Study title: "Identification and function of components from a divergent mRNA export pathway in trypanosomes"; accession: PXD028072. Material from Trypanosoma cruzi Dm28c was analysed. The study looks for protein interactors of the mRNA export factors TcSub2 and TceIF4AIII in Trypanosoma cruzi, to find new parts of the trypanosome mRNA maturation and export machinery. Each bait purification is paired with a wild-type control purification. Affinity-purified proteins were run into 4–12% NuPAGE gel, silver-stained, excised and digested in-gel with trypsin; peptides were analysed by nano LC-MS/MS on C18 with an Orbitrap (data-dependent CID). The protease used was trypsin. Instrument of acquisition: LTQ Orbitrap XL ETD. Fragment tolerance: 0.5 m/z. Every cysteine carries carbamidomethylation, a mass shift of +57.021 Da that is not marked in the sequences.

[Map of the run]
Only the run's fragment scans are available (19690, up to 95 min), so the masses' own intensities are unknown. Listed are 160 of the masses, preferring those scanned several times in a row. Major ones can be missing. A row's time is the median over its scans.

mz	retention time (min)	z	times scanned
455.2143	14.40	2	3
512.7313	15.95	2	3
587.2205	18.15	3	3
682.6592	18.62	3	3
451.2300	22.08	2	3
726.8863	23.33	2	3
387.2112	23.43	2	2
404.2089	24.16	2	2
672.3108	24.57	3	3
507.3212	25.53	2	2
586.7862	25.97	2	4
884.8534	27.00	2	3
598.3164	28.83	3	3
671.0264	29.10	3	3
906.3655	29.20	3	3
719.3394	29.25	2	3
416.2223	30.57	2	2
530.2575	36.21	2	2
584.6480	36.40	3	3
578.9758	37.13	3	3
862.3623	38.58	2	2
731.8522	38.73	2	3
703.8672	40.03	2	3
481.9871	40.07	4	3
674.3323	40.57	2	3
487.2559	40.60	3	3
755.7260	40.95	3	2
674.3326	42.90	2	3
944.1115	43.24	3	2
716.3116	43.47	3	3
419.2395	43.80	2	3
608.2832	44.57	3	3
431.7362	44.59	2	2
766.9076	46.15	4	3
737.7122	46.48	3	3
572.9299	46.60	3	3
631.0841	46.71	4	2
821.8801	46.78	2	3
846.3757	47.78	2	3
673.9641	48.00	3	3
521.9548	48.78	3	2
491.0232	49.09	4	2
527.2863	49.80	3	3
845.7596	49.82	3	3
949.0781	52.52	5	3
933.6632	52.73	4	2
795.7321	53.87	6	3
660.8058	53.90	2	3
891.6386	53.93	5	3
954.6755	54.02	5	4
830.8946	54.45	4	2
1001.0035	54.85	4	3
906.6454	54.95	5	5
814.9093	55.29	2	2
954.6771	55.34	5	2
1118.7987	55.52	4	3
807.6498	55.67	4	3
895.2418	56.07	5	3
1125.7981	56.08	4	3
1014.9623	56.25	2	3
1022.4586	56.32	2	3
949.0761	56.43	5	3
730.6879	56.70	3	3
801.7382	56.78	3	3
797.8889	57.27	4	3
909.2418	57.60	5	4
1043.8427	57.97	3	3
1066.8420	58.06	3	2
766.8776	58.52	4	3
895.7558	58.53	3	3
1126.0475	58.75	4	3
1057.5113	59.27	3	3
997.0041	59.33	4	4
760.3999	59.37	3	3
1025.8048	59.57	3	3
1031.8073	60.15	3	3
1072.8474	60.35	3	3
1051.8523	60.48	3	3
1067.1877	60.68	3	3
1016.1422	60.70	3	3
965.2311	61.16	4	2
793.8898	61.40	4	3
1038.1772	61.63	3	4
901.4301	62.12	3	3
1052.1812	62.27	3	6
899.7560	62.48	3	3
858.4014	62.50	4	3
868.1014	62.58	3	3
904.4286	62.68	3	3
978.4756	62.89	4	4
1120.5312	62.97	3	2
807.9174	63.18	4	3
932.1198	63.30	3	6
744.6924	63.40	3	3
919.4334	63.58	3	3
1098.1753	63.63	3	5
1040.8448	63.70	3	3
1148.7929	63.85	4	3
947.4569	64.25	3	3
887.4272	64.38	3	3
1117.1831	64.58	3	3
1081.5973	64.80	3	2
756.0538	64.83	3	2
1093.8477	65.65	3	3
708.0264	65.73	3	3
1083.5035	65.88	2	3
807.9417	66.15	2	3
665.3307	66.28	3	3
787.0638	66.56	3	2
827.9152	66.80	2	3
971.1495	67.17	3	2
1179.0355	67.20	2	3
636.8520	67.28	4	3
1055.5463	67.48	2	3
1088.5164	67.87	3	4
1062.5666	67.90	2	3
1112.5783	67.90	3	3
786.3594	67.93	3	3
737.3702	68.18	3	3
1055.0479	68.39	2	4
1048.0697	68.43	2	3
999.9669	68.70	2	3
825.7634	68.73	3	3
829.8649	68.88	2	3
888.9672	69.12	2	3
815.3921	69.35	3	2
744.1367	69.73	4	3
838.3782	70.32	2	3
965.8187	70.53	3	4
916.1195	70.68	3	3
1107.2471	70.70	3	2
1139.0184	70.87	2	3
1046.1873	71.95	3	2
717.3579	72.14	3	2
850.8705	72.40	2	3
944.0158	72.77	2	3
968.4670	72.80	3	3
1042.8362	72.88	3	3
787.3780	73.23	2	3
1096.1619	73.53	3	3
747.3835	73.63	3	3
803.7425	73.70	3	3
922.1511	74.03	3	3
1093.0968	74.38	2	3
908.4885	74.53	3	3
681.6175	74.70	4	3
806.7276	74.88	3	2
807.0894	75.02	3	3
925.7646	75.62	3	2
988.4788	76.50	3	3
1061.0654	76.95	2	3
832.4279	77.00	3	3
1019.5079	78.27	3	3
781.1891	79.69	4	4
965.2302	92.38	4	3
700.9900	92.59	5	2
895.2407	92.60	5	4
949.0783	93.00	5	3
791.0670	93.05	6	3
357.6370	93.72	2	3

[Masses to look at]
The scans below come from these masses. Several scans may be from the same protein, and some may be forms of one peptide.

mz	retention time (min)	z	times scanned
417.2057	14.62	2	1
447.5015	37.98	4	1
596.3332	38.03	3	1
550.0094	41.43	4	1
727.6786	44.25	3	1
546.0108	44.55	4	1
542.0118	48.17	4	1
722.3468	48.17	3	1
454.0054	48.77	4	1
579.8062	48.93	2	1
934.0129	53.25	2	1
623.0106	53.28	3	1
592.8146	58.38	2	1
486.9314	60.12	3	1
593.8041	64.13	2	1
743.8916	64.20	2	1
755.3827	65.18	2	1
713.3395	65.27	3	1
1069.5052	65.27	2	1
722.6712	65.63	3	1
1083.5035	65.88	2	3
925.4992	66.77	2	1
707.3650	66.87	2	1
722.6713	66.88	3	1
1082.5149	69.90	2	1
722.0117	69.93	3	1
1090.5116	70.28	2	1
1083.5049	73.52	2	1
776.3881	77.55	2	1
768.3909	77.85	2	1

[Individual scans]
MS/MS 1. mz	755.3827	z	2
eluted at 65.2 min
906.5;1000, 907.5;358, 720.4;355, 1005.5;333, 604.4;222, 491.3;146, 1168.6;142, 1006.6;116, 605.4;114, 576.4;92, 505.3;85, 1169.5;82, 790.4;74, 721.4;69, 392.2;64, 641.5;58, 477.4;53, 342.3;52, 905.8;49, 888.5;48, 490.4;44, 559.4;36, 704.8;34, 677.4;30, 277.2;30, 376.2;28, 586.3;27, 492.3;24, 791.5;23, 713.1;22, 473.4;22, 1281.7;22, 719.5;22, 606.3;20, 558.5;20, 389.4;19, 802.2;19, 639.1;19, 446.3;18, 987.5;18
Labelled peaks: {"389.4": "y3 +TLR", "490.4": "y4 +T", "605.4": "y5 +D", "720.4": "y6 +D", "906.5": "y7 +W", "1005.5": "y8 +V", "1168.6": "y9 +Y", "1281.7": "y10 +I", "641.5": "y10++", "342.3": "b3 +LDI", "505.3": "b4 +Y", "604.4": "b5 +V", "790.4": "b6 +W", "473.4": "y4-NH3", "888.5": "y7-H2O", "987.5": "y8-H2O", "586.3": "b5-H2O", "477.4": "a4", "576.4": "a5", "606.3": "y5 isotope", "721.4": "y6 isotope", "791.5": "b6 isotope", "907.5": "y7 isotope", "1006.6": "y8 isotope", "1169.5": "y9 isotope"}
Proposed peptide: LDIYVWDDTTLR, high
From: Trans-sialidase (C4B63_26g280, A0A2V2VDU1)

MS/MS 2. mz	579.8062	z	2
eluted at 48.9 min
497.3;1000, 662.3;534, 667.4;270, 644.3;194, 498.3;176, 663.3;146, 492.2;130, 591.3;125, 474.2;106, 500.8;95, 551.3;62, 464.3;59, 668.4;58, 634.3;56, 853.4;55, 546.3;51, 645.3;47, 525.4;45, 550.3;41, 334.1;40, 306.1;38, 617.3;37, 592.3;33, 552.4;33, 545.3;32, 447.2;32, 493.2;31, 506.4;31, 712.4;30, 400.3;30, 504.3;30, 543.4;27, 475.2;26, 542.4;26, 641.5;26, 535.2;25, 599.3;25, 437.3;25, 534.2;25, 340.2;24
Labelled peaks: {"400.3": "y3 +PQR", "497.3": "y4 +P", "667.4": "y6 +VA", "334.1": "y6++", "853.4": "y7 +W", "500.8": "y8++ +F", "306.1": "b3 +SAF", "492.2": "b4 +W", "591.3": "b5 +V", "662.3": "b6 +A", "550.3": "y5-H2O", "551.3": "y5-NH3", "474.2": "b4-H2O", "644.3": "b6-H2O", "464.3": "a4", "634.3": "a6", "475.2": "b4-H2O isotope", "493.2": "b4 isotope", "498.3": "y4 isotope", "592.3": "b5 isotope", "645.3": "b6-H2O isotope", "663.3": "b6 isotope", "668.4": "y6 isotope"}
Proposed peptide: SAFWVAPPQR, high
From: Trans-sialidase (C4B63_26g280, A0A2V2VDU1)

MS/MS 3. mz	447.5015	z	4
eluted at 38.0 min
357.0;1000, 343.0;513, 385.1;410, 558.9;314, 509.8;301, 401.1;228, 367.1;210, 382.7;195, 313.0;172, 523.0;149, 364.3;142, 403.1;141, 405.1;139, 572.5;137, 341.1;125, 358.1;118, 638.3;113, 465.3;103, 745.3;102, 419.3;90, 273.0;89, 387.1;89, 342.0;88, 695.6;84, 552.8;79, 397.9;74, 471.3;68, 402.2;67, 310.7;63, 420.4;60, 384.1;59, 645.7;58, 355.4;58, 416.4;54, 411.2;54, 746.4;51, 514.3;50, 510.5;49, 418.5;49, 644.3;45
Labelled peaks: {"471.3": "y4", "364.3": "y6++ +KK", "465.3": "y8++ +SD", "523.0": "y9++ +D", "572.5": "y10++ +V", "695.6": "y12++ +VF", "509.8": "y13+++ +H", "558.9": "y14+++ +F", "644.3": "b5"}
Proposed peptide: LFHVFVDSDKKPQVK, high
From: a variant or close relative of Trans-sialidase (C4B63_26g280, A0A2V2VDU1)

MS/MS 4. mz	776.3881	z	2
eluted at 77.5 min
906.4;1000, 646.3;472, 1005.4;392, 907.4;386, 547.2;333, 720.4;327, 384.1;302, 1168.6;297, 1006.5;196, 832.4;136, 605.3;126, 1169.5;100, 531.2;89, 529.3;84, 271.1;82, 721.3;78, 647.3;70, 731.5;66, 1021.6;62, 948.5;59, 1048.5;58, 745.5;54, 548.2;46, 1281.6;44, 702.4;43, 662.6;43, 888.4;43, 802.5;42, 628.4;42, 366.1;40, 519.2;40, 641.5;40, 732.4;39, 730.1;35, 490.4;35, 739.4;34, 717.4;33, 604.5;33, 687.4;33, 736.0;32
Against scan 1, this peptide measures about 42.01 Da heavier. Recurring here: that scan's y4, y5, y6, y7, y8, y9, y10 and y10++. Moved by the same mass: that scan's b3 to 384.1, b4 to 547.2, b5 to 646.3, b6 to 832.4.
Labelled peaks: {"490.4": "y4", "605.3": "y5 +D", "720.4": "y6 +D", "906.4": "y7 +W", "1005.4": "y8 +V", "1168.6": "y9 +Y", "1281.6": "y10 +I", "641.5": "y10++", "271.1": "b2 +(ac)-LD", "384.1": "b3 +I", "547.2": "b4 +Y", "646.3": "b5 +V", "832.4": "b6 +W", "702.4": "y6-H2O", "888.4": "y7-H2O", "366.1": "b3-H2O", "529.3": "b4-H2O", "628.4": "b5-H2O", "519.2": "a4", "548.2": "b4 isotope", "647.3": "b5 isotope", "721.3": "y6 isotope", "907.4": "y7 isotope", "1006.5": "y8 isotope", "1169.5": "y9 isotope"}
Proposed peptide: (ac)-LDIYVWDDTTLR, fairly high
From: Trans-sialidase (C4B63_26g280, A0A2V2VDU1)

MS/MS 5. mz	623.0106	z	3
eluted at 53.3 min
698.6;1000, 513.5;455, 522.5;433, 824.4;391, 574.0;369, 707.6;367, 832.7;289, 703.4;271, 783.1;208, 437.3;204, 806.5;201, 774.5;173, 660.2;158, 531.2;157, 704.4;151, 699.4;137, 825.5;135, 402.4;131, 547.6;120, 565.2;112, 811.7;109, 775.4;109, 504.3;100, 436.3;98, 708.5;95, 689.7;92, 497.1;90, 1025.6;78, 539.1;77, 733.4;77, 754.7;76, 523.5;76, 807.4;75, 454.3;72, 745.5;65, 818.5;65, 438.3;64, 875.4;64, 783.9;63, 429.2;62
Labelled peaks: {"402.4": "y4", "531.2": "y5 +E", "703.4": "y7 +TA", "774.5": "y8 +A", "875.4": "y9 +T", "522.5": "y11++ +PA", "707.6": "y15++", "454.3": "b4", "824.4": "b8", "497.1": "b10++ +PA", "547.6": "b11++ +T", "733.4": "b15++", "783.1": "b16++ +V", "832.7": "b17++ +V", "429.2": "y9-H2O++", "1025.6": "y11-H2O", "698.6": "y15-H2O++", "436.3": "b4-H2O", "437.3": "b4-NH3", "806.5": "b8-H2O", "574.0": "b12-H2O++", "660.2": "b14-H2O++", "704.4": "y7 isotope", "775.4": "y8 isotope", "825.5": "b8 isotope"}
Proposed peptide: QVLLPSDAPATATAEVVGK, fairly high
From: Trans-sialidase (C4B63_26g280, A0A2V2VDU1)

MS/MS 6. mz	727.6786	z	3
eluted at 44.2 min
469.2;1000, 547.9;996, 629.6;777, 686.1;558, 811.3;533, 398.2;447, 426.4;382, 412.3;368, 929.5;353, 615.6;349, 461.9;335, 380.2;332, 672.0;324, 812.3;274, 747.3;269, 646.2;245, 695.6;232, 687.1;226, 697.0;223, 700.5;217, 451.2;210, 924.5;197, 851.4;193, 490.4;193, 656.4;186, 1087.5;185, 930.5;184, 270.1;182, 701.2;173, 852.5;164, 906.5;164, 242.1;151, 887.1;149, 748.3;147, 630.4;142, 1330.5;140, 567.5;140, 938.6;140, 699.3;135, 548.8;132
Labelled peaks: {"451.2": "y3 +EM(ox)R", "811.3": "y6 +TMQ", "924.5": "y7 +I", "1087.5": "y8 +Y", "630.4": "y10++ +GD", "1330.5": "y11 +A", "656.4": "y16+++", "567.5": "b5", "851.4": "b7 +FH", "426.4": "b7++", "461.9": "b8++ +A", "490.4": "b9++ +G", "547.9": "b10++ +D", "629.6": "b11++ +Y", "686.1": "b12++ +I", "812.3": "y6 isotope"}
Proposed peptide: VDRPVFHAGDYITMQEM(ox)R, low; VDRPVFHAGDYITM(ox)QEMR, low
The peaks do not settle the modification site.
From: a variant or close relative of Trans-sialidase (C4B63_26g280, A0A2V2VDU1)

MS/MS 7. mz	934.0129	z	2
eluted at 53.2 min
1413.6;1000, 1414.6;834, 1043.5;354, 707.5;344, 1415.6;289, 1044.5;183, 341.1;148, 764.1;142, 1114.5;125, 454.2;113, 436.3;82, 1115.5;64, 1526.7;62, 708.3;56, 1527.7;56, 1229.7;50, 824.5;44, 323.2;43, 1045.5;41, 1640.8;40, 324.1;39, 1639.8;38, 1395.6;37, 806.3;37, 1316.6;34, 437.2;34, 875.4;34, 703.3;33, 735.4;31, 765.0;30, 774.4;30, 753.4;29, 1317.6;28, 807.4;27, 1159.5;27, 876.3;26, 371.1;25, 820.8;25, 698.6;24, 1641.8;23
Same neutral mass as scan 5, at another charge and at about the same time. The peaks in common include that scan's b4, b8, y7, y8, y9 and y15++.
Labelled peaks: {"703.3": "y7", "774.4": "y8 +A", "875.4": "y9 +T", "1043.5": "y11 +PA", "1114.5": "y12 +A", "1229.7": "y13 +D", "1316.6": "y14 +S", "1413.6": "y15 +P", "707.5": "y15++", "1526.7": "y16 +L", "764.1": "y16++", "1639.8": "y17 +L", "341.1": "b3 +QVL", "454.2": "b4 +L", "753.4": "b7 +PSD", "824.5": "b8 +A", "1395.6": "y15-H2O", "323.2": "b3-H2O", "436.3": "b4-H2O", "735.4": "b7-H2O", "806.3": "b8-H2O", "1044.5": "y11 isotope", "1115.5": "y12 isotope", "1317.6": "y14 isotope", "1414.6": "y15 isotope", "1527.7": "y16 isotope", "1640.8": "y17 isotope"}
Proposed peptide: QVLLPSDAPATATAEVVGK, high
From: Trans-sialidase (C4B63_26g280, A0A2V2VDU1)

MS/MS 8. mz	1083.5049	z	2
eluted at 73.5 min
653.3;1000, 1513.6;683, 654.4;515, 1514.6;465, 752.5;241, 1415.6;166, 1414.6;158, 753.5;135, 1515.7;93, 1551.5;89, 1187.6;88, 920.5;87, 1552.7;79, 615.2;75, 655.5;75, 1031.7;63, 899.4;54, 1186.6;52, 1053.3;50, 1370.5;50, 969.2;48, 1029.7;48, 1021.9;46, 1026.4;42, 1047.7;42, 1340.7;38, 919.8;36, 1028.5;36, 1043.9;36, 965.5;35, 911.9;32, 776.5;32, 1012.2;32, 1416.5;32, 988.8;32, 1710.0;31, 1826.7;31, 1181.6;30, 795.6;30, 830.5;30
Labelled peaks: {"653.3": "y5", "752.5": "y6 +V", "1181.6": "y10", "1551.5": "y14", "776.5": "y14++", "1012.2": "y19++", "615.2": "b6", "1187.6": "b12", "1414.6": "b14 +QV", "1513.6": "b15 +V", "1826.7": "b18-H2O", "654.4": "y5 isotope", "753.5": "y6 isotope", "1415.6": "b14 isotope", "1514.6": "b15 isotope"}
Proposed peptide: (fo)-DAISAEPDSASDQVVPSFFR, low
From: Trans-sialidase (C4B63_26g280, A0A2V2VDU1), if the peptide is right

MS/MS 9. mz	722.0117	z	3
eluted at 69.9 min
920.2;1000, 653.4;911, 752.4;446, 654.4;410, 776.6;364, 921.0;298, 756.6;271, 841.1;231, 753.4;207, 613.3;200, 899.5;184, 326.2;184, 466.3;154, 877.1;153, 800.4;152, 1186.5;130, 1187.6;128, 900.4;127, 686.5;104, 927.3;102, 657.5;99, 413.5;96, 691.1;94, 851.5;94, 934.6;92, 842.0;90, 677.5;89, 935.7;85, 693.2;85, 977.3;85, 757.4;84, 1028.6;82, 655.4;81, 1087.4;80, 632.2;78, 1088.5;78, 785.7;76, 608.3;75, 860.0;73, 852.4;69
Labelled peaks: {"653.4": "y5", "752.4": "y6 +V", "851.5": "y7 +V", "776.6": "y14++", "841.1": "y15++ +E", "920.2": "y17++ +SA", "326.2": "b3 +(+26)-DAI", "613.3": "b6 +SAE", "657.5": "b13++", "756.6": "b15++ +VV", "466.3": "b5-H2O", "654.4": "y5 isotope", "753.4": "y6 isotope"}
Proposed peptide: (+26)-DAISAEPDSASDQVVPSFFR, very low
From: Trans-sialidase (C4B63_26g280, A0A2V2VDU1), if the peptide is right

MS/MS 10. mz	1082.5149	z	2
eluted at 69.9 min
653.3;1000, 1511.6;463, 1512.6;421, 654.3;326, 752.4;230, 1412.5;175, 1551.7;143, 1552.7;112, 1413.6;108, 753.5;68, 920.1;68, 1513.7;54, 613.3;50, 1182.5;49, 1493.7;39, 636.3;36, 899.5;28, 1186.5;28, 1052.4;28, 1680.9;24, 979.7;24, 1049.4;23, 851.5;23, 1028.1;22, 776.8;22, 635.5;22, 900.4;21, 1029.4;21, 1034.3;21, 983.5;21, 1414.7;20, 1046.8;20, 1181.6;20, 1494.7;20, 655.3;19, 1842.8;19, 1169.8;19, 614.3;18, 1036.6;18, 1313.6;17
Labelled peaks: {"653.3": "y5", "752.4": "y6 +V", "851.5": "y7 +V", "979.7": "y8 +Q", "1181.6": "y10 +SD", "1551.7": "y14", "1680.9": "y15 +E", "920.1": "y17++ +SA", "613.3": "b6", "983.5": "b10", "1313.6": "b13 +SDQ", "1412.5": "b14 +V", "1511.6": "b15 +V", "1842.8": "b18 +PSF", "635.5": "y5-H2O", "636.3": "y5-NH3", "1052.4": "b11-H2O", "1493.7": "b15-H2O", "614.3": "b6 isotope", "654.3": "y5 isotope", "753.5": "y6 isotope", "1413.6": "b14 isotope", "1512.6": "b15 isotope", "1552.7": "y14 isotope"}
Proposed peptide: (+26)-DAISAEPDSASDQVVPSFFR, low
From: Trans-sialidase (C4B63_26g280, A0A2V2VDU1), if the peptide is right

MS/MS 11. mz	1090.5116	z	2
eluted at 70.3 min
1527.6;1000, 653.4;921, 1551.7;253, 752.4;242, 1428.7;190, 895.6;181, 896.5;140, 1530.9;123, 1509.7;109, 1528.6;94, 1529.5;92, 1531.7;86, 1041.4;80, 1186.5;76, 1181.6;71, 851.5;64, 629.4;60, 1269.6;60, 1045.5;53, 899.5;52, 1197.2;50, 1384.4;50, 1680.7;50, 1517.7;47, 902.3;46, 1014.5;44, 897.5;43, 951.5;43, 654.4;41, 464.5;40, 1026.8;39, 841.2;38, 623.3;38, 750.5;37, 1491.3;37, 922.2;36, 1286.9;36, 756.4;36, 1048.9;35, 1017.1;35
Labelled peaks: {"653.4": "y5", "752.4": "y6 +V", "851.5": "y7 +V", "1181.6": "y10 +SDQ", "1551.7": "y14", "1680.7": "y15 +E", "629.4": "b6", "1428.7": "b14", "1527.6": "b15 +V", "1509.7": "b15-H2O", "654.4": "y5 isotope", "1528.6": "b15 isotope"}
Proposed peptide: (ac)-DAISAEPDSASDQVVPSFFR, very low
From: Trans-sialidase (C4B63_26g280, A0A2V2VDU1), if the peptide is right

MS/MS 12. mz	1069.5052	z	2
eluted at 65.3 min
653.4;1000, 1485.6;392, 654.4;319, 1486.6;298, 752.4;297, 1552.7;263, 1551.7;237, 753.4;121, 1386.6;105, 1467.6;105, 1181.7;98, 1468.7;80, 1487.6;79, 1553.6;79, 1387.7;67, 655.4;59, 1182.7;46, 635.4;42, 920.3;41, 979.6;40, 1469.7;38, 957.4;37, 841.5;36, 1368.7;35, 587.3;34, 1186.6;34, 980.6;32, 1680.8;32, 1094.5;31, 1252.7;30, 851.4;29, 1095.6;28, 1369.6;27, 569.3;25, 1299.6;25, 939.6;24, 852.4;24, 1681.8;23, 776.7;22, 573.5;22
Labelled peaks: {"653.4": "y5", "752.4": "y6 +V", "851.4": "y7 +V", "979.6": "y8 +Q", "1094.5": "y9 +D", "1181.7": "y10 +S", "1252.7": "y11 +A", "1551.7": "y14 +PDS", "1680.8": "y15 +E", "587.3": "b6", "957.4": "b10", "1386.6": "b14", "1485.6": "b15 +V", "635.4": "y5-H2O", "569.3": "b6-H2O", "1467.6": "b15-H2O", "654.4": "y5 isotope", "753.4": "y6 isotope", "980.6": "y8 isotope", "1182.7": "y10 isotope", "1387.7": "b14 isotope", "1486.6": "b15 isotope", "1552.7": "y14 isotope", "1681.8": "y15 isotope"}
Proposed peptide: DAISAEPDSASDQVVPSFFR, high
From: Trans-sialidase (C4B63_26g280, A0A2V2VDU1)

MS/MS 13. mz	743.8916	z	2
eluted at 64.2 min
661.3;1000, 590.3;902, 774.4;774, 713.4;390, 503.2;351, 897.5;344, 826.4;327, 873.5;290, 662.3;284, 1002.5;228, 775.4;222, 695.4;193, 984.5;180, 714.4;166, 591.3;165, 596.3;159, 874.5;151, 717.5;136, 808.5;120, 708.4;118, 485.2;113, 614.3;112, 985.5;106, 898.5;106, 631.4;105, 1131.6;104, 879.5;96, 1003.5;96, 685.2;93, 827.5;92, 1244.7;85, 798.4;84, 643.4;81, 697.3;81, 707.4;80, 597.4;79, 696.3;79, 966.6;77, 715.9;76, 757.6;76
Labelled peaks: {"503.2": "y5", "590.3": "y6 +S", "661.3": "y7 +A", "774.4": "y8 +L", "873.5": "y9 +V", "1002.5": "y10 +E", "1131.6": "y11 +E", "1244.7": "y12 +L", "485.2": "b4", "614.3": "b5 +E", "713.4": "b6 +V", "826.4": "b7 +L", "897.5": "b8 +A", "984.5": "b9 +S", "757.6": "y8-NH3", "596.3": "b5-H2O", "695.4": "b6-H2O", "808.5": "b7-H2O", "879.5": "b8-H2O", "966.6": "b9-H2O", "591.3": "y6 isotope", "597.4": "b5-H2O isotope", "662.3": "y7 isotope", "714.4": "b6 isotope", "775.4": "y8 isotope", "827.5": "b7 isotope", "874.5": "y9 isotope", "898.5": "b8 isotope", "985.5": "b9 isotope", "1003.5": "y10 isotope"}
Proposed peptide: EILEEVLASS(fo)AAAR, medium
From: Trans-sialidase (C4B63_26g280, A0A2V2VDU1), if the peptide is right

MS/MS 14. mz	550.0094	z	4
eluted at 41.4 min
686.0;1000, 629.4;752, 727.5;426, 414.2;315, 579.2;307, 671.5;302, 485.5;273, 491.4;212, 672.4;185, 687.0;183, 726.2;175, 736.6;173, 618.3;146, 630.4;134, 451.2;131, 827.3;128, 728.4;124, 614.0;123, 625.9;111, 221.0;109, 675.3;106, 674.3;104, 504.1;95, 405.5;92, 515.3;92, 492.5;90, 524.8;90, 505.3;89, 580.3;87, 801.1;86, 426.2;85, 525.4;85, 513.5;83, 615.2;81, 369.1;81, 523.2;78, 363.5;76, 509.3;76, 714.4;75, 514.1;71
Labelled peaks: {"451.2": "y3 +EM(ox)R", "579.2": "y4 +Q", "726.2": "y5 +M(ox)", "363.5": "y5++", "827.3": "y6 +T", "414.2": "y6++", "714.4": "b6", "426.2": "b7++ +H", "629.4": "b11++", "686.0": "b12++ +I", "736.6": "b13++ +T", "491.4": "b13+++", "727.5": "b13-H2O++", "580.3": "y4 isotope"}
Proposed peptide: VDRPVFHAGDYITM(ox)QEM(ox)R, high
From: a variant or close relative of Trans-sialidase (C4B63_26g280, A0A2V2VDU1)

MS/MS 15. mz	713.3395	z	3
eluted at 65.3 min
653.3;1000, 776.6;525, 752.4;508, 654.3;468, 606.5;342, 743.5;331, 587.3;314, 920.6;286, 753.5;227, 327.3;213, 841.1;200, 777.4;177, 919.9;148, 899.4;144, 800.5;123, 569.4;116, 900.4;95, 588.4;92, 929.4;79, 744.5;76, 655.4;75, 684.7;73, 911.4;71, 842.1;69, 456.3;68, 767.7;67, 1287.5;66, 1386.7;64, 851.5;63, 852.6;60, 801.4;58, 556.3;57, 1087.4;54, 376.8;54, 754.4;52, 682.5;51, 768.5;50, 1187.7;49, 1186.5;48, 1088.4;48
The same neutral mass as scan 12, in a different charge state and at about the same time. Shared peaks include that scan's b6, b14, y5, y6 and y7.
Labelled peaks: {"556.3": "y4", "653.3": "y5 +P", "327.3": "y5++", "752.4": "y6 +V", "376.8": "y6++", "851.5": "y7 +V", "776.6": "y14++", "841.1": "y15++ +E", "919.9": "y17++ +SA", "587.3": "b6", "1287.5": "b13", "1386.7": "b14 +V", "743.5": "b15++ +V", "569.4": "b6-H2O", "588.4": "b6 isotope", "654.3": "y5 isotope", "753.5": "y6 isotope"}
Proposed peptide: DAISAEPDSASDQVVPSFFR, fairly high
From: Trans-sialidase (C4B63_26g280, A0A2V2VDU1)

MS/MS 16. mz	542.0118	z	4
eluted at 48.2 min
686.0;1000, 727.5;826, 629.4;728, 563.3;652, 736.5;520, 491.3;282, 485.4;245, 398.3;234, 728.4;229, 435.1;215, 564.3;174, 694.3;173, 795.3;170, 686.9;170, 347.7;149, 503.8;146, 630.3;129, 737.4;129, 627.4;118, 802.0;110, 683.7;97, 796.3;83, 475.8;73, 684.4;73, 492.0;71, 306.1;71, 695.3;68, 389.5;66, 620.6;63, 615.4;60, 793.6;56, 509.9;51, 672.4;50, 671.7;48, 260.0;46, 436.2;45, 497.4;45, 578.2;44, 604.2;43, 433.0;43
Relative to scan 14, the neutral mass is about 31.99 Da lighter. Shared peaks include scan 14's b11++, b12++ and b13++. Shifted by that mass, divided by the ion's charge: scan 14's y5 to 694.3, y5++ to 347.7, y6 to 795.3, y6++ to 398.3.
Labelled peaks: {"306.1": "y2 +MR", "435.1": "y3 +E", "563.3": "y4 +Q", "694.3": "y5 +M", "347.7": "y5++", "795.3": "y6 +T", "398.3": "y6++", "629.4": "b11++", "686.0": "b12++ +I", "736.5": "b13++ +T", "802.0": "b14++ +M", "727.5": "b13-H2O++", "436.2": "y3 isotope", "564.3": "y4 isotope", "695.3": "y5 isotope", "796.3": "y6 isotope"}
Proposed peptide: VDRPVFHAGDYITMQEMR, fairly high
From: a variant or close relative of Trans-sialidase (C4B63_26g280, A0A2V2VDU1)

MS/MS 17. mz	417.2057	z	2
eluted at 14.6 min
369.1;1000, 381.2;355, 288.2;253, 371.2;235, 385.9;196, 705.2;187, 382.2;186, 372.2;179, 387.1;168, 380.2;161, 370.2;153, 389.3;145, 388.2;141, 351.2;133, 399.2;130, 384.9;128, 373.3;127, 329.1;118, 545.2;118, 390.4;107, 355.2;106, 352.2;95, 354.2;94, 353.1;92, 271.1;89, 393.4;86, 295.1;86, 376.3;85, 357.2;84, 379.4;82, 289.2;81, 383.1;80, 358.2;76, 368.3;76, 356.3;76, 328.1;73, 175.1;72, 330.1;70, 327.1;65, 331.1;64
Labelled peaks: {"175.1": "y1 +R", "705.2": "y7", "271.1": "b2-H2O or y2-H2O", "289.2": "y2 or b2", "329.1": "b3-NH3 or y3-NH3", "399.2": "b4-H2O or y4-H2O", "545.2": "y6 or b6"}
Proposed peptide: KCGAAGNR, low
From: Trans-sialidase (C4B63_26g280, A0A2V2VDU1), if the peptide is right

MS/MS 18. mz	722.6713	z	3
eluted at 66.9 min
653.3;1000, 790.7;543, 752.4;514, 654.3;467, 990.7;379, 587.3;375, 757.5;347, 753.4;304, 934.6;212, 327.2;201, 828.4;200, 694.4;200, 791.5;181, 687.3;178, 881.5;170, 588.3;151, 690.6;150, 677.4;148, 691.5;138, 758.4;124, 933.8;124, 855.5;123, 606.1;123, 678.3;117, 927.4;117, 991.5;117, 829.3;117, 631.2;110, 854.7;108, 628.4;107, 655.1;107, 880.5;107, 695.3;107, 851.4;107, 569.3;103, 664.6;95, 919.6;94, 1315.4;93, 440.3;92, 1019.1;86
Labelled peaks: {"653.3": "y5", "327.2": "y5++", "752.4": "y6 +V", "851.4": "y7 +V", "790.7": "y14++", "854.7": "y15++ +E", "933.8": "y17++ +SA", "990.7": "y18++ +I", "587.3": "b6", "1315.4": "b13", "757.5": "b15++ +VV", "881.5": "y16-H2O++", "440.3": "b5-H2O", "569.3": "b6-H2O", "588.3": "b6 isotope", "654.3": "y5 isotope", "753.4": "y6 isotope"}
Proposed peptide: DAISAEPDSAS(fo)DQVVPSFFR, very low; DAISAEPDS(fo)ASDQVVPSFFR, very low
The peaks do not settle the modification site.
From: Trans-sialidase (C4B63_26g280, A0A2V2VDU1), if the peptide is right

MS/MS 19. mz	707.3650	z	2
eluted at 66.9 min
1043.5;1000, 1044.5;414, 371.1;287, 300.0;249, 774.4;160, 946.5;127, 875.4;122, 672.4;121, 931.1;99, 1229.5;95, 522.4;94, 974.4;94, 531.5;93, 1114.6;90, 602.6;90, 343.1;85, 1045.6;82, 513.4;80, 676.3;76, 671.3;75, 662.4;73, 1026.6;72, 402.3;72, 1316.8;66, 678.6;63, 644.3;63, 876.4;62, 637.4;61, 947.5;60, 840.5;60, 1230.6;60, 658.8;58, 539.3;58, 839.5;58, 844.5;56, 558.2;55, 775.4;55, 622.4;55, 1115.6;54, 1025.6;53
Against scan 5, the neutral mass is about 453.29 Da lighter. The peaks in common include that scan's y4, y8, y9 and y11++. Shifted by that mass: scan 5's b8 to 371.1 (b4 here).
Labelled peaks: {"402.3": "y4", "774.4": "y8", "875.4": "y9 +T", "946.5": "y10 +A", "1043.5": "y11 +P", "522.4": "y11++", "1114.6": "y12 +A", "558.2": "y12++", "1229.5": "y13 +D", "658.8": "y14++ +S", "300.0": "b3 +PSD", "371.1": "b4 +A", "539.3": "b6 +PA", "1025.6": "y11-H2O", "1026.6": "y11-NH3", "622.4": "b7-H2O", "343.1": "a4", "513.4": "y11-H2O++ or y5-H2O", "775.4": "y8 isotope", "876.4": "y9 isotope", "947.5": "y10 isotope", "1044.5": "y11 isotope", "1115.6": "y12 isotope", "1230.6": "y13 isotope"}
Proposed peptide: PSDAPATATAEVVGK, high
From: Trans-sialidase (C4B63_26g280, A0A2V2VDU1)

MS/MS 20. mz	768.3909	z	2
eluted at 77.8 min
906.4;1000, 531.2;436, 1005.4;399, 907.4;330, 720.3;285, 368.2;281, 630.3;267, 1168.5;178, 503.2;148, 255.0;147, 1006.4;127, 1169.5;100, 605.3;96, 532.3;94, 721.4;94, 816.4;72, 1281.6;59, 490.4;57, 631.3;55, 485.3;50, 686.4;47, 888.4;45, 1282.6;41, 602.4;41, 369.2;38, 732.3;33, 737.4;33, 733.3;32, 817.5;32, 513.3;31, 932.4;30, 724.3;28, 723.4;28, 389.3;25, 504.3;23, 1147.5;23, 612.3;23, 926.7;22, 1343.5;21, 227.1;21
Compared with scan 1, the neutral mass is about 26.02 Da heavier. Shared peaks include scan 1's y3, y4, y5, y6, y7, y8, y9 and y10. Moved by the same mass: that scan's b3 to 368.2, b4 to 531.2, b5 to 630.3, b6 to 816.4.
Labelled peaks: {"389.3": "y3 +TLR", "490.4": "y4 +T", "605.3": "y5 +D", "720.3": "y6 +D", "906.4": "y7 +W", "1005.4": "y8 +V", "1168.5": "y9 +Y", "1281.6": "y10 +I", "255.0": "b2 +(+26)-LD", "368.2": "b3 +I", "531.2": "b4 +Y", "630.3": "b5 +V", "816.4": "b6 +W", "1147.5": "b9 +DDT", "888.4": "y7-H2O", "513.3": "b4-H2O", "612.3": "b5-H2O", "1343.5": "b11-H2O", "227.1": "a2", "602.4": "a5", "503.2": "a4 or y8++", "369.2": "b3 isotope", "532.3": "b4 isotope", "631.3": "b5 isotope", "721.4": "y6 isotope", "817.5": "b6 isotope", "907.4": "y7 isotope", "1006.4": "y8 isotope", "1169.5": "y9 isotope", "1282.6": "y10 isotope"}
Proposed peptide: (+26)-LDIYVWDDTTLR, fairly high
From: Trans-sialidase (C4B63_26g280, A0A2V2VDU1)

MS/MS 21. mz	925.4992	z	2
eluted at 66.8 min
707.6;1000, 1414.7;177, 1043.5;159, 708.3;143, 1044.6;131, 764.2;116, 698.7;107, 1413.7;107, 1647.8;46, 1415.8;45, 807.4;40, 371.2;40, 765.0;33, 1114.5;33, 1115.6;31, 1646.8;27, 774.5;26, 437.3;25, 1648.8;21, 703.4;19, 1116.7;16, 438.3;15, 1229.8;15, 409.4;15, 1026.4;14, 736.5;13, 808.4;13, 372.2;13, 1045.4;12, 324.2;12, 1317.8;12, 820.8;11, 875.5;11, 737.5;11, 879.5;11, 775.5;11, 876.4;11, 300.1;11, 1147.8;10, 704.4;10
Against scan 5, this peptide measures about 17.03 Da lighter. Recurring here: that scan's y7, y8 and y15++. Moved by the same mass: scan 5's b4 to 437.3, b8 to 807.4.
Labelled peaks: {"703.4": "y7", "774.5": "y8 +A", "1043.5": "y11 +PAT", "1114.5": "y12 +A", "1413.7": "y15 +PSD", "707.6": "y15++", "764.2": "y16++ +L", "324.2": "b3 +(pyro)-QVL", "437.3": "b4 +L", "807.4": "b8", "1646.8": "b17", "698.7": "y15-H2O++", "708.3": "a7", "704.4": "y7 isotope", "775.5": "y8 isotope", "808.4": "b8 isotope", "1044.6": "y11 isotope"}
Proposed peptide: (pyro)-QVLLPSDAPATATAEVVGK, high
From: Trans-sialidase (C4B63_26g280, A0A2V2VDU1)

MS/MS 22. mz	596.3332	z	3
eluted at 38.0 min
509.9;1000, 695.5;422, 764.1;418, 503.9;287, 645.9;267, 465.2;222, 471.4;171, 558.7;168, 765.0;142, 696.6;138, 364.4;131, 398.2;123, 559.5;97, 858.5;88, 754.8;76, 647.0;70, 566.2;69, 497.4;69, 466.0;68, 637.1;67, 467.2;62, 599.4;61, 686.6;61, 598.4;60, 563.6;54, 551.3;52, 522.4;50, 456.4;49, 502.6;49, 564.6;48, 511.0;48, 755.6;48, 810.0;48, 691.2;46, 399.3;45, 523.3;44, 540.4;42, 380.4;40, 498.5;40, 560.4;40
The same neutral mass as scan 3, at another charge and at about the same time. The peaks in common include that scan's y4, y6++, y8++, y12++, y13+++ and y14+++.
Labelled peaks: {"471.4": "y4", "599.4": "y5 +K", "364.4": "y6++ +K", "465.2": "y8++ +SD", "645.9": "y11++ +FVD", "695.5": "y12++ +V", "764.1": "y13++ +H", "509.9": "y13+++", "558.7": "y14+++ +F", "398.2": "b3 +LFH", "497.4": "b4 +V", "858.5": "b7 +FVD", "399.3": "b3 isotope"}
Proposed peptide: LFHVFVDSDKKPQVK, high
From: a variant or close relative of Trans-sialidase (C4B63_26g280, A0A2V2VDU1)

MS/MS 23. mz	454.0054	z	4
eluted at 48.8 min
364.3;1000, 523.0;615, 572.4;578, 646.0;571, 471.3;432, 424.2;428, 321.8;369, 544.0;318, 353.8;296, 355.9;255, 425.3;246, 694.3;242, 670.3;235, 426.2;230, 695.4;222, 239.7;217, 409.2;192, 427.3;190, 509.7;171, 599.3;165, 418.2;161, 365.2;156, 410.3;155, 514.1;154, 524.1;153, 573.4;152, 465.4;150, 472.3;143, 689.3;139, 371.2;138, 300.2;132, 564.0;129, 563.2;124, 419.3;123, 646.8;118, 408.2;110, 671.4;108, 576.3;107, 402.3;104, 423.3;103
Relative to scan 22, the neutral mass is about 26.01 Da heavier. Shared peaks include scan 22's y4, y5, y6++, y8++ and y11++. Shifted by that mass: scan 22's b3 to 424.2.
Labelled peaks: {"471.3": "y4", "599.3": "y5 +K", "300.2": "y5++", "364.3": "y6++ +K", "465.4": "y8++ +SD", "523.0": "y9++ +D", "572.4": "y10++ +V", "646.0": "y11++ +F", "424.2": "b3 +(+26)-LFH", "670.3": "b5 +VF", "544.0": "b9++", "472.3": "y4 isotope", "671.4": "b5 isotope"}
Proposed peptide: (+26)-LFHVFVDSDKKPQVK, medium
From: a variant or close relative of Trans-sialidase (C4B63_26g280, A0A2V2VDU1), if the peptide is right

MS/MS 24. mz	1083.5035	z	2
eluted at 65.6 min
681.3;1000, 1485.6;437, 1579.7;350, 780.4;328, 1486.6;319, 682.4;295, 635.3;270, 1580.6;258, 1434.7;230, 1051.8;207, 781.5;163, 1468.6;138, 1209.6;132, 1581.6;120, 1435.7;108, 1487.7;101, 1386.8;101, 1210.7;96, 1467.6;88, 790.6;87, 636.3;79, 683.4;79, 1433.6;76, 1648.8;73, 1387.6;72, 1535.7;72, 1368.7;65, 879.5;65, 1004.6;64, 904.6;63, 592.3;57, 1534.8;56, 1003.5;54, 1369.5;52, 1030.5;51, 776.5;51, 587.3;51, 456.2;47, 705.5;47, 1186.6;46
Labelled peaks: {"681.3": "y5", "780.4": "y6 +V", "879.5": "y7 +V", "1209.6": "y10 +SDQ", "1579.7": "y14", "790.6": "y14++", "587.3": "b6", "1386.8": "b14", "1485.6": "b15 +V", "1368.7": "b14-H2O", "1467.6": "b15-H2O", "1468.6": "b15-NH3", "682.4": "y5 isotope", "781.5": "y6 isotope", "1210.7": "y10 isotope", "1486.6": "b15 isotope", "1580.6": "y14 isotope"}
Proposed peptide: DAISAEPDSASDQVVPS(fo)FFR, very low
From: Trans-sialidase (C4B63_26g280, A0A2V2VDU1), if the peptide is right

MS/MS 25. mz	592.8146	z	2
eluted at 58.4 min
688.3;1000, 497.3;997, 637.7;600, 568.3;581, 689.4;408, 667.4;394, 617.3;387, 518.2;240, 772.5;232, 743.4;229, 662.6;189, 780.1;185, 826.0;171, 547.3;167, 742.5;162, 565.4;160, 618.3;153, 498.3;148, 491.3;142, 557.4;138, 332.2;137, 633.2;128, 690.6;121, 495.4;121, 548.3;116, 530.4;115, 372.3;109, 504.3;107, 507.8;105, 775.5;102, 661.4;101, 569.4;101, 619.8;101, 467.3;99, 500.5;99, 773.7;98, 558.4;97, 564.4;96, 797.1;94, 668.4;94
Against scan 2, the neutral mass is about 26.02 Da heavier. Shared peaks include scan 2's y4 and y6. Shifted by that mass: that scan's b3 to 332.2, b4 to 518.2, b5 to 617.3, b6 to 688.3.
Labelled peaks: {"497.3": "y4", "568.3": "y5 +A", "667.4": "y6 +V", "332.2": "b3 +(+26)-SAF", "518.2": "b4 +W", "617.3": "b5 +V", "688.3": "b6 +A", "498.3": "y4 isotope", "569.4": "y5 isotope", "618.3": "b5 isotope", "668.4": "y6 isotope", "689.4": "b6 isotope"}
Proposed peptide: (+26)-SAFWVAPPQR, fairly high
From: Trans-sialidase (C4B63_26g280, A0A2V2VDU1)

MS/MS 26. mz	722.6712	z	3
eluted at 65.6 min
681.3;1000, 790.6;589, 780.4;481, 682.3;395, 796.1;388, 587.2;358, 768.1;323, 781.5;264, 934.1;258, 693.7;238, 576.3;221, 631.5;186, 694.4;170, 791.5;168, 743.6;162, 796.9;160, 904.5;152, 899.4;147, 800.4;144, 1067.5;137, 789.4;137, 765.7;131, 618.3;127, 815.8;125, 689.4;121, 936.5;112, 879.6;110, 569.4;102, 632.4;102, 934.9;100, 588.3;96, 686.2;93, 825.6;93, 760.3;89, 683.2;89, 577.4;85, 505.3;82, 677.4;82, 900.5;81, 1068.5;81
Labelled peaks: {"681.3": "y5", "780.4": "y6 +V", "879.6": "y7 +V", "790.6": "y14++", "934.1": "y17++ +SAE", "587.2": "b6", "743.6": "b15++", "588.3": "b6 isotope", "682.3": "y5 isotope", "781.5": "y6 isotope"}
Proposed peptide: DAISAEPDSASDQVVPS(fo)FFR, very low
From: Trans-sialidase (C4B63_26g280, A0A2V2VDU1), if the peptide is right

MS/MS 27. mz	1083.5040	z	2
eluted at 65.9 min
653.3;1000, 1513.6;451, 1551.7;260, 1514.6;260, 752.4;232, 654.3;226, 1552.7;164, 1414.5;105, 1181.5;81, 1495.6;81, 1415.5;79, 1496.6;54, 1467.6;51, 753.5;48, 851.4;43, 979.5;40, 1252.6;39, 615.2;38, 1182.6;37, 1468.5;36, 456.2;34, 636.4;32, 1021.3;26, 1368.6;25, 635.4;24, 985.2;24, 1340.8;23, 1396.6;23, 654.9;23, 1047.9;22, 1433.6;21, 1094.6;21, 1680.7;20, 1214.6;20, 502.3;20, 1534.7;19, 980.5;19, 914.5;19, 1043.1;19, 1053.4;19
Labelled peaks: {"653.3": "y5", "752.4": "y6 +V", "851.4": "y7 +V", "979.5": "y8 +Q", "1094.6": "y9 +D", "1181.5": "y10 +S", "1252.6": "y11 +A", "1551.7": "y14 +PDS", "615.2": "b6", "1414.5": "b14", "1513.6": "b15 +V", "635.4": "y5-H2O", "636.4": "y5-NH3", "1534.7": "y14-NH3", "1396.6": "b14-H2O", "1495.6": "b15-H2O", "654.3": "y5 isotope", "753.5": "y6 isotope", "980.5": "y8 isotope", "1182.6": "y10 isotope", "1415.5": "b14 isotope", "1514.6": "b15 isotope", "1552.7": "y14 isotope"}
Proposed peptide: (fo)-DAISAEPDSASDQVVPSFFR, very low; DAIS(fo)AEPDSASDQVVPSFFR, very low
The peaks do not settle the modification site.
From: Trans-sialidase (C4B63_26g280, A0A2V2VDU1), if the peptide is right

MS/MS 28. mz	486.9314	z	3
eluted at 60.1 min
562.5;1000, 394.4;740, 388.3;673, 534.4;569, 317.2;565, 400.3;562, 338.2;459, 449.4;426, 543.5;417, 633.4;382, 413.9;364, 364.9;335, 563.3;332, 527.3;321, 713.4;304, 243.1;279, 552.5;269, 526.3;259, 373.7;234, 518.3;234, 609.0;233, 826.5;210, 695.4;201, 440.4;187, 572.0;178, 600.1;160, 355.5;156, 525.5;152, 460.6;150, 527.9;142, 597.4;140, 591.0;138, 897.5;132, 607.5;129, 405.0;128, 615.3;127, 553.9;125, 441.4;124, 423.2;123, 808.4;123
Labelled peaks: {"317.2": "y3 +AAR", "388.3": "y4 +A", "562.5": "y6 +SS", "633.4": "y7 +A", "373.7": "y8++ +L", "423.2": "y9++ +V", "552.5": "y11++ +EE", "609.0": "y12++ +L", "243.1": "b2 +EI", "713.4": "b6", "826.5": "b7 +L", "413.9": "b7++", "897.5": "b8 +A", "449.4": "b8++", "572.0": "b11++ +SSA", "607.5": "b12++ +A", "615.3": "y7-H2O", "600.1": "y12-H2O++", "338.2": "b3-H2O", "695.4": "b6-H2O", "808.4": "b7-H2O", "405.0": "b7-H2O++", "440.4": "b8-H2O++", "527.3": "b10-H2O++", "563.3": "y6 isotope"}
Proposed peptide: EILEEVLASSAAAR, high
From: Trans-sialidase (C4B63_26g280, A0A2V2VDU1)

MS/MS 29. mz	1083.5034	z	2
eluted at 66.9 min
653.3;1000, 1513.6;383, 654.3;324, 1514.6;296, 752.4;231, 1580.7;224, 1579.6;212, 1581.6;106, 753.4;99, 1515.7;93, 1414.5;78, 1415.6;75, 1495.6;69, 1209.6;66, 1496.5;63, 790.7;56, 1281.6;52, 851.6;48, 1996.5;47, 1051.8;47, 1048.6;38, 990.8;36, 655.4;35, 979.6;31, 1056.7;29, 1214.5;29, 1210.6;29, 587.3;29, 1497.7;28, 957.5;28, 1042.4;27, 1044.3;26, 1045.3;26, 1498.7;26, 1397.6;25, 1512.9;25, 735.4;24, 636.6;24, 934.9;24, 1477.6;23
Labelled peaks: {"653.3": "y5", "752.4": "y6 +V", "851.6": "y7 +V", "979.6": "y8 +Q", "1209.6": "y10 +S(fo)D", "1579.6": "y14", "790.7": "y14++", "587.3": "b6", "957.5": "b10", "1414.5": "b14", "1513.6": "b15 +V", "735.4": "y6-NH3", "1397.6": "b14-NH3", "1495.6": "b15-H2O", "1044.3": "a11", "654.3": "y5 isotope", "753.4": "y6 isotope", "1210.6": "y10 isotope", "1415.6": "b14 isotope", "1514.6": "b15 isotope", "1580.7": "y14 isotope"}
Proposed peptide: DAISAEPDSAS(fo)DQVVPSFFR, very low
From: Trans-sialidase (C4B63_26g280, A0A2V2VDU1), if the peptide is right

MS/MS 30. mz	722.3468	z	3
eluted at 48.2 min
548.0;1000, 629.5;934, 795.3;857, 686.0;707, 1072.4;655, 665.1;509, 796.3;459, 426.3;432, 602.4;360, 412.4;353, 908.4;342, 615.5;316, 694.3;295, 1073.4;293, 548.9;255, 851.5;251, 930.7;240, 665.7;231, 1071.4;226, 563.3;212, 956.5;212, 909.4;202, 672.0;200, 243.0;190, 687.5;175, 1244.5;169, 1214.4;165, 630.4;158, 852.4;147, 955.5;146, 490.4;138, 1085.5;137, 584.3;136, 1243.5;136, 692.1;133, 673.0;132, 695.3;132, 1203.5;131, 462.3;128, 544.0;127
Same neutral mass as scan 16, in a different charge state and at about the same time. Shared peaks include that scan's b11++, b12++, y4, y5 and y6.
Labelled peaks: {"563.3": "y4", "694.3": "y5 +M", "795.3": "y6 +T", "908.4": "y7 +I", "1071.4": "y8 +Y", "1243.5": "y10 +GD", "851.5": "b7", "426.3": "b7++", "490.4": "b9++ +AG", "548.0": "b10++ +D", "629.5": "b11++ +Y", "686.0": "b12++ +I", "930.7": "b16++", "695.3": "y5 isotope", "796.3": "y6 isotope", "852.4": "b7 isotope", "909.4": "y7 isotope"}
Proposed peptide: VDRPVFHAGDYITMQEMR, high
From: a variant or close relative of Trans-sialidase (C4B63_26g280, A0A2V2VDU1)

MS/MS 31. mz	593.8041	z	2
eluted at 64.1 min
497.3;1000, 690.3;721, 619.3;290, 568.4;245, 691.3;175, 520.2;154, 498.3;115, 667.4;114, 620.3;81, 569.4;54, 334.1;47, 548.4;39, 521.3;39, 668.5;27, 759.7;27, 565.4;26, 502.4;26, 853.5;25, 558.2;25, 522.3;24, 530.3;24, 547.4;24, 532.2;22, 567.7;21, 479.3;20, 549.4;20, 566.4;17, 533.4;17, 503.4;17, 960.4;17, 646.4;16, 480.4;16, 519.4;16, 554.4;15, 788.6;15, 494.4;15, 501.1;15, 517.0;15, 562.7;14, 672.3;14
Against scan 2, the neutral mass is about 28.00 Da heavier. Recurring here: that scan's y4, y6 and y7. Moved by the same mass: that scan's b3 to 334.1, b4 to 520.2, b5 to 619.3, b6 to 690.3.
Labelled peaks: {"497.3": "y4", "568.4": "y5 +A", "667.4": "y6 +V", "853.5": "y7 +W", "334.1": "b3 +(fo)-SAF", "520.2": "b4 +W", "619.3": "b5 +V", "690.3": "b6 +A", "479.3": "y4-H2O", "502.4": "b4-H2O", "498.3": "y4 isotope", "521.3": "b4 isotope", "569.4": "y5 isotope", "620.3": "b5 isotope", "668.5": "y6 isotope", "691.3": "b6 isotope"}
Proposed peptide: (fo)-SAFWVAPPQR, medium; S(fo)AFWVAPPQR, very low
The peaks do not settle the modification site.
From: Trans-sialidase (C4B63_26g280, A0A2V2VDU1)

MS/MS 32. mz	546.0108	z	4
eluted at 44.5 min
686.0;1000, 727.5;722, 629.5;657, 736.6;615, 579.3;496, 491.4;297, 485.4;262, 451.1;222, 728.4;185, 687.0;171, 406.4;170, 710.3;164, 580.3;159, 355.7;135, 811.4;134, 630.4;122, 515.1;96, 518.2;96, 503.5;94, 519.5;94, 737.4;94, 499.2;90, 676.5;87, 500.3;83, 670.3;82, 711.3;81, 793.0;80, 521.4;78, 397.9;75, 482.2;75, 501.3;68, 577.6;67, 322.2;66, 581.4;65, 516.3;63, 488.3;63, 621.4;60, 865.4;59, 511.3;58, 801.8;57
Compared with scan 14, the neutral mass is about 15.99 Da lighter. Recurring here: that scan's b11++, b12++, b13++, b13+++, y3 and y4. Moved by the same mass, divided by the ion's charge: that scan's y5 to 710.3, y5++ to 355.7, y6 to 811.4, y6++ to 406.4.
Labelled peaks: {"322.2": "y2 +M(ox)R", "451.1": "y3 +E", "579.3": "y4 +Q", "710.3": "y5 +M", "355.7": "y5++", "811.4": "y6 +T", "406.4": "y6++", "629.5": "b11++", "686.0": "b12++ +I", "736.6": "b13++ +T", "491.4": "b13+++", "801.8": "b14++ +M", "727.5": "b13-H2O++", "793.0": "b14-H2O++", "580.3": "y4 isotope", "711.3": "y5 isotope"}
Proposed peptide: VDRPVFHAGDYITMQEM(ox)R, fairly high
From: a variant or close relative of Trans-sialidase (C4B63_26g280, A0A2V2VDU1)

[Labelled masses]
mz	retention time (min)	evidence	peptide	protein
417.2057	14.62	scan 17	KCGAAGNR (uncertain)	Trans-sialidase (A0A2V2VDU1), if the peptide is right
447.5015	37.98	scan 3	LFHVFVDSDKKPQVK	a variant or close relative of Trans-sialidase (A0A2V2VDU1)
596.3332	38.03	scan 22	LFHVFVDSDKKPQVK	a variant or close relative of Trans-sialidase (A0A2V2VDU1)
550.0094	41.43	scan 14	VDRPVFHAGDYITM(ox)QEM(ox)R	a variant or close relative of Trans-sialidase (A0A2V2VDU1)
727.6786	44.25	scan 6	VDRPVFHAGDYITMQEM(ox)R (site uncertain)	a variant or close relative of Trans-sialidase (A0A2V2VDU1)
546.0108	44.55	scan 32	VDRPVFHAGDYITMQEM(ox)R	a variant or close relative of Trans-sialidase (A0A2V2VDU1)
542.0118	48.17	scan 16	VDRPVFHAGDYITMQEMR	a variant or close relative of Trans-sialidase (A0A2V2VDU1)
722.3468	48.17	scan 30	VDRPVFHAGDYITMQEMR	a variant or close relative of Trans-sialidase (A0A2V2VDU1)
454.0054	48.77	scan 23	(+26)-LFHVFVDSDKKPQVK (uncertain)	a variant or close relative of Trans-sialidase (A0A2V2VDU1), if the peptide is right
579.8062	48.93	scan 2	SAFWVAPPQR	Trans-sialidase (A0A2V2VDU1)
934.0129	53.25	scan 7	QVLLPSDAPATATAEVVGK	Trans-sialidase (A0A2V2VDU1)
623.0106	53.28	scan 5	QVLLPSDAPATATAEVVGK	Trans-sialidase (A0A2V2VDU1)
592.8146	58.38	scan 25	(+26)-SAFWVAPPQR	Trans-sialidase (A0A2V2VDU1)
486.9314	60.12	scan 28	EILEEVLASSAAAR	Trans-sialidase (A0A2V2VDU1)
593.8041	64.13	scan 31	(fo)-SAFWVAPPQR (site uncertain)	Trans-sialidase (A0A2V2VDU1)
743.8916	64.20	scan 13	EILEEVLASS(fo)AAAR (uncertain)	Trans-sialidase (A0A2V2VDU1), if the peptide is right
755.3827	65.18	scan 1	LDIYVWDDTTLR	Trans-sialidase (A0A2V2VDU1)
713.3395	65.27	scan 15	DAISAEPDSASDQVVPSFFR	Trans-sialidase (A0A2V2VDU1)
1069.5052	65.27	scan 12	DAISAEPDSASDQVVPSFFR	Trans-sialidase (A0A2V2VDU1)
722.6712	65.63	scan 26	DAISAEPDSASDQVVPS(fo)FFR (only a guess)	Trans-sialidase (A0A2V2VDU1), if the peptide is right
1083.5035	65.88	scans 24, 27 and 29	DAISAEPDSASDQVVPS(fo)FFR (only a guess)	Trans-sialidase (A0A2V2VDU1), if the peptide is right
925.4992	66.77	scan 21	(pyro)-QVLLPSDAPATATAEVVGK	Trans-sialidase (A0A2V2VDU1)
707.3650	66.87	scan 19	PSDAPATATAEVVGK	Trans-sialidase (A0A2V2VDU1)
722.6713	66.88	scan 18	DAISAEPDSAS(fo)DQVVPSFFR (only a guess)	Trans-sialidase (A0A2V2VDU1), if the peptide is right
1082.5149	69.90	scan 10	(+26)-DAISAEPDSASDQVVPSFFR (only a guess)	Trans-sialidase (A0A2V2VDU1), if the peptide is right
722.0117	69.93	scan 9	(+26)-DAISAEPDSASDQVVPSFFR (only a guess)	Trans-sialidase (A0A2V2VDU1), if the peptide is right
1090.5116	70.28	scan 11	(ac)-DAISAEPDSASDQVVPSFFR (only a guess)	Trans-sialidase (A0A2V2VDU1), if the peptide is right
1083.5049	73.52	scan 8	(fo)-DAISAEPDSASDQVVPSFFR (only a guess)	Trans-sialidase (A0A2V2VDU1), if the peptide is right
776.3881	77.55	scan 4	(ac)-LDIYVWDDTTLR	Trans-sialidase (A0A2V2VDU1)
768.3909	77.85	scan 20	(+26)-LDIYVWDDTTLR	Trans-sialidase (A0A2V2VDU1)

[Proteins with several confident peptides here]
- Scans 1, 2, 3, 4, 5, 6, 7, 12, 14, 15, 16, 19, 20, 21, 22, 25, 28, 30, 31 and 32: 8 peptides of Trans-sialidase (C4B63_26g280, A0A2V2VDU1) or of its close relatives. Scans 8, 9, 10, 11, 13, 17, 18, 23, 24, 26, 27 and 29 may belong here too.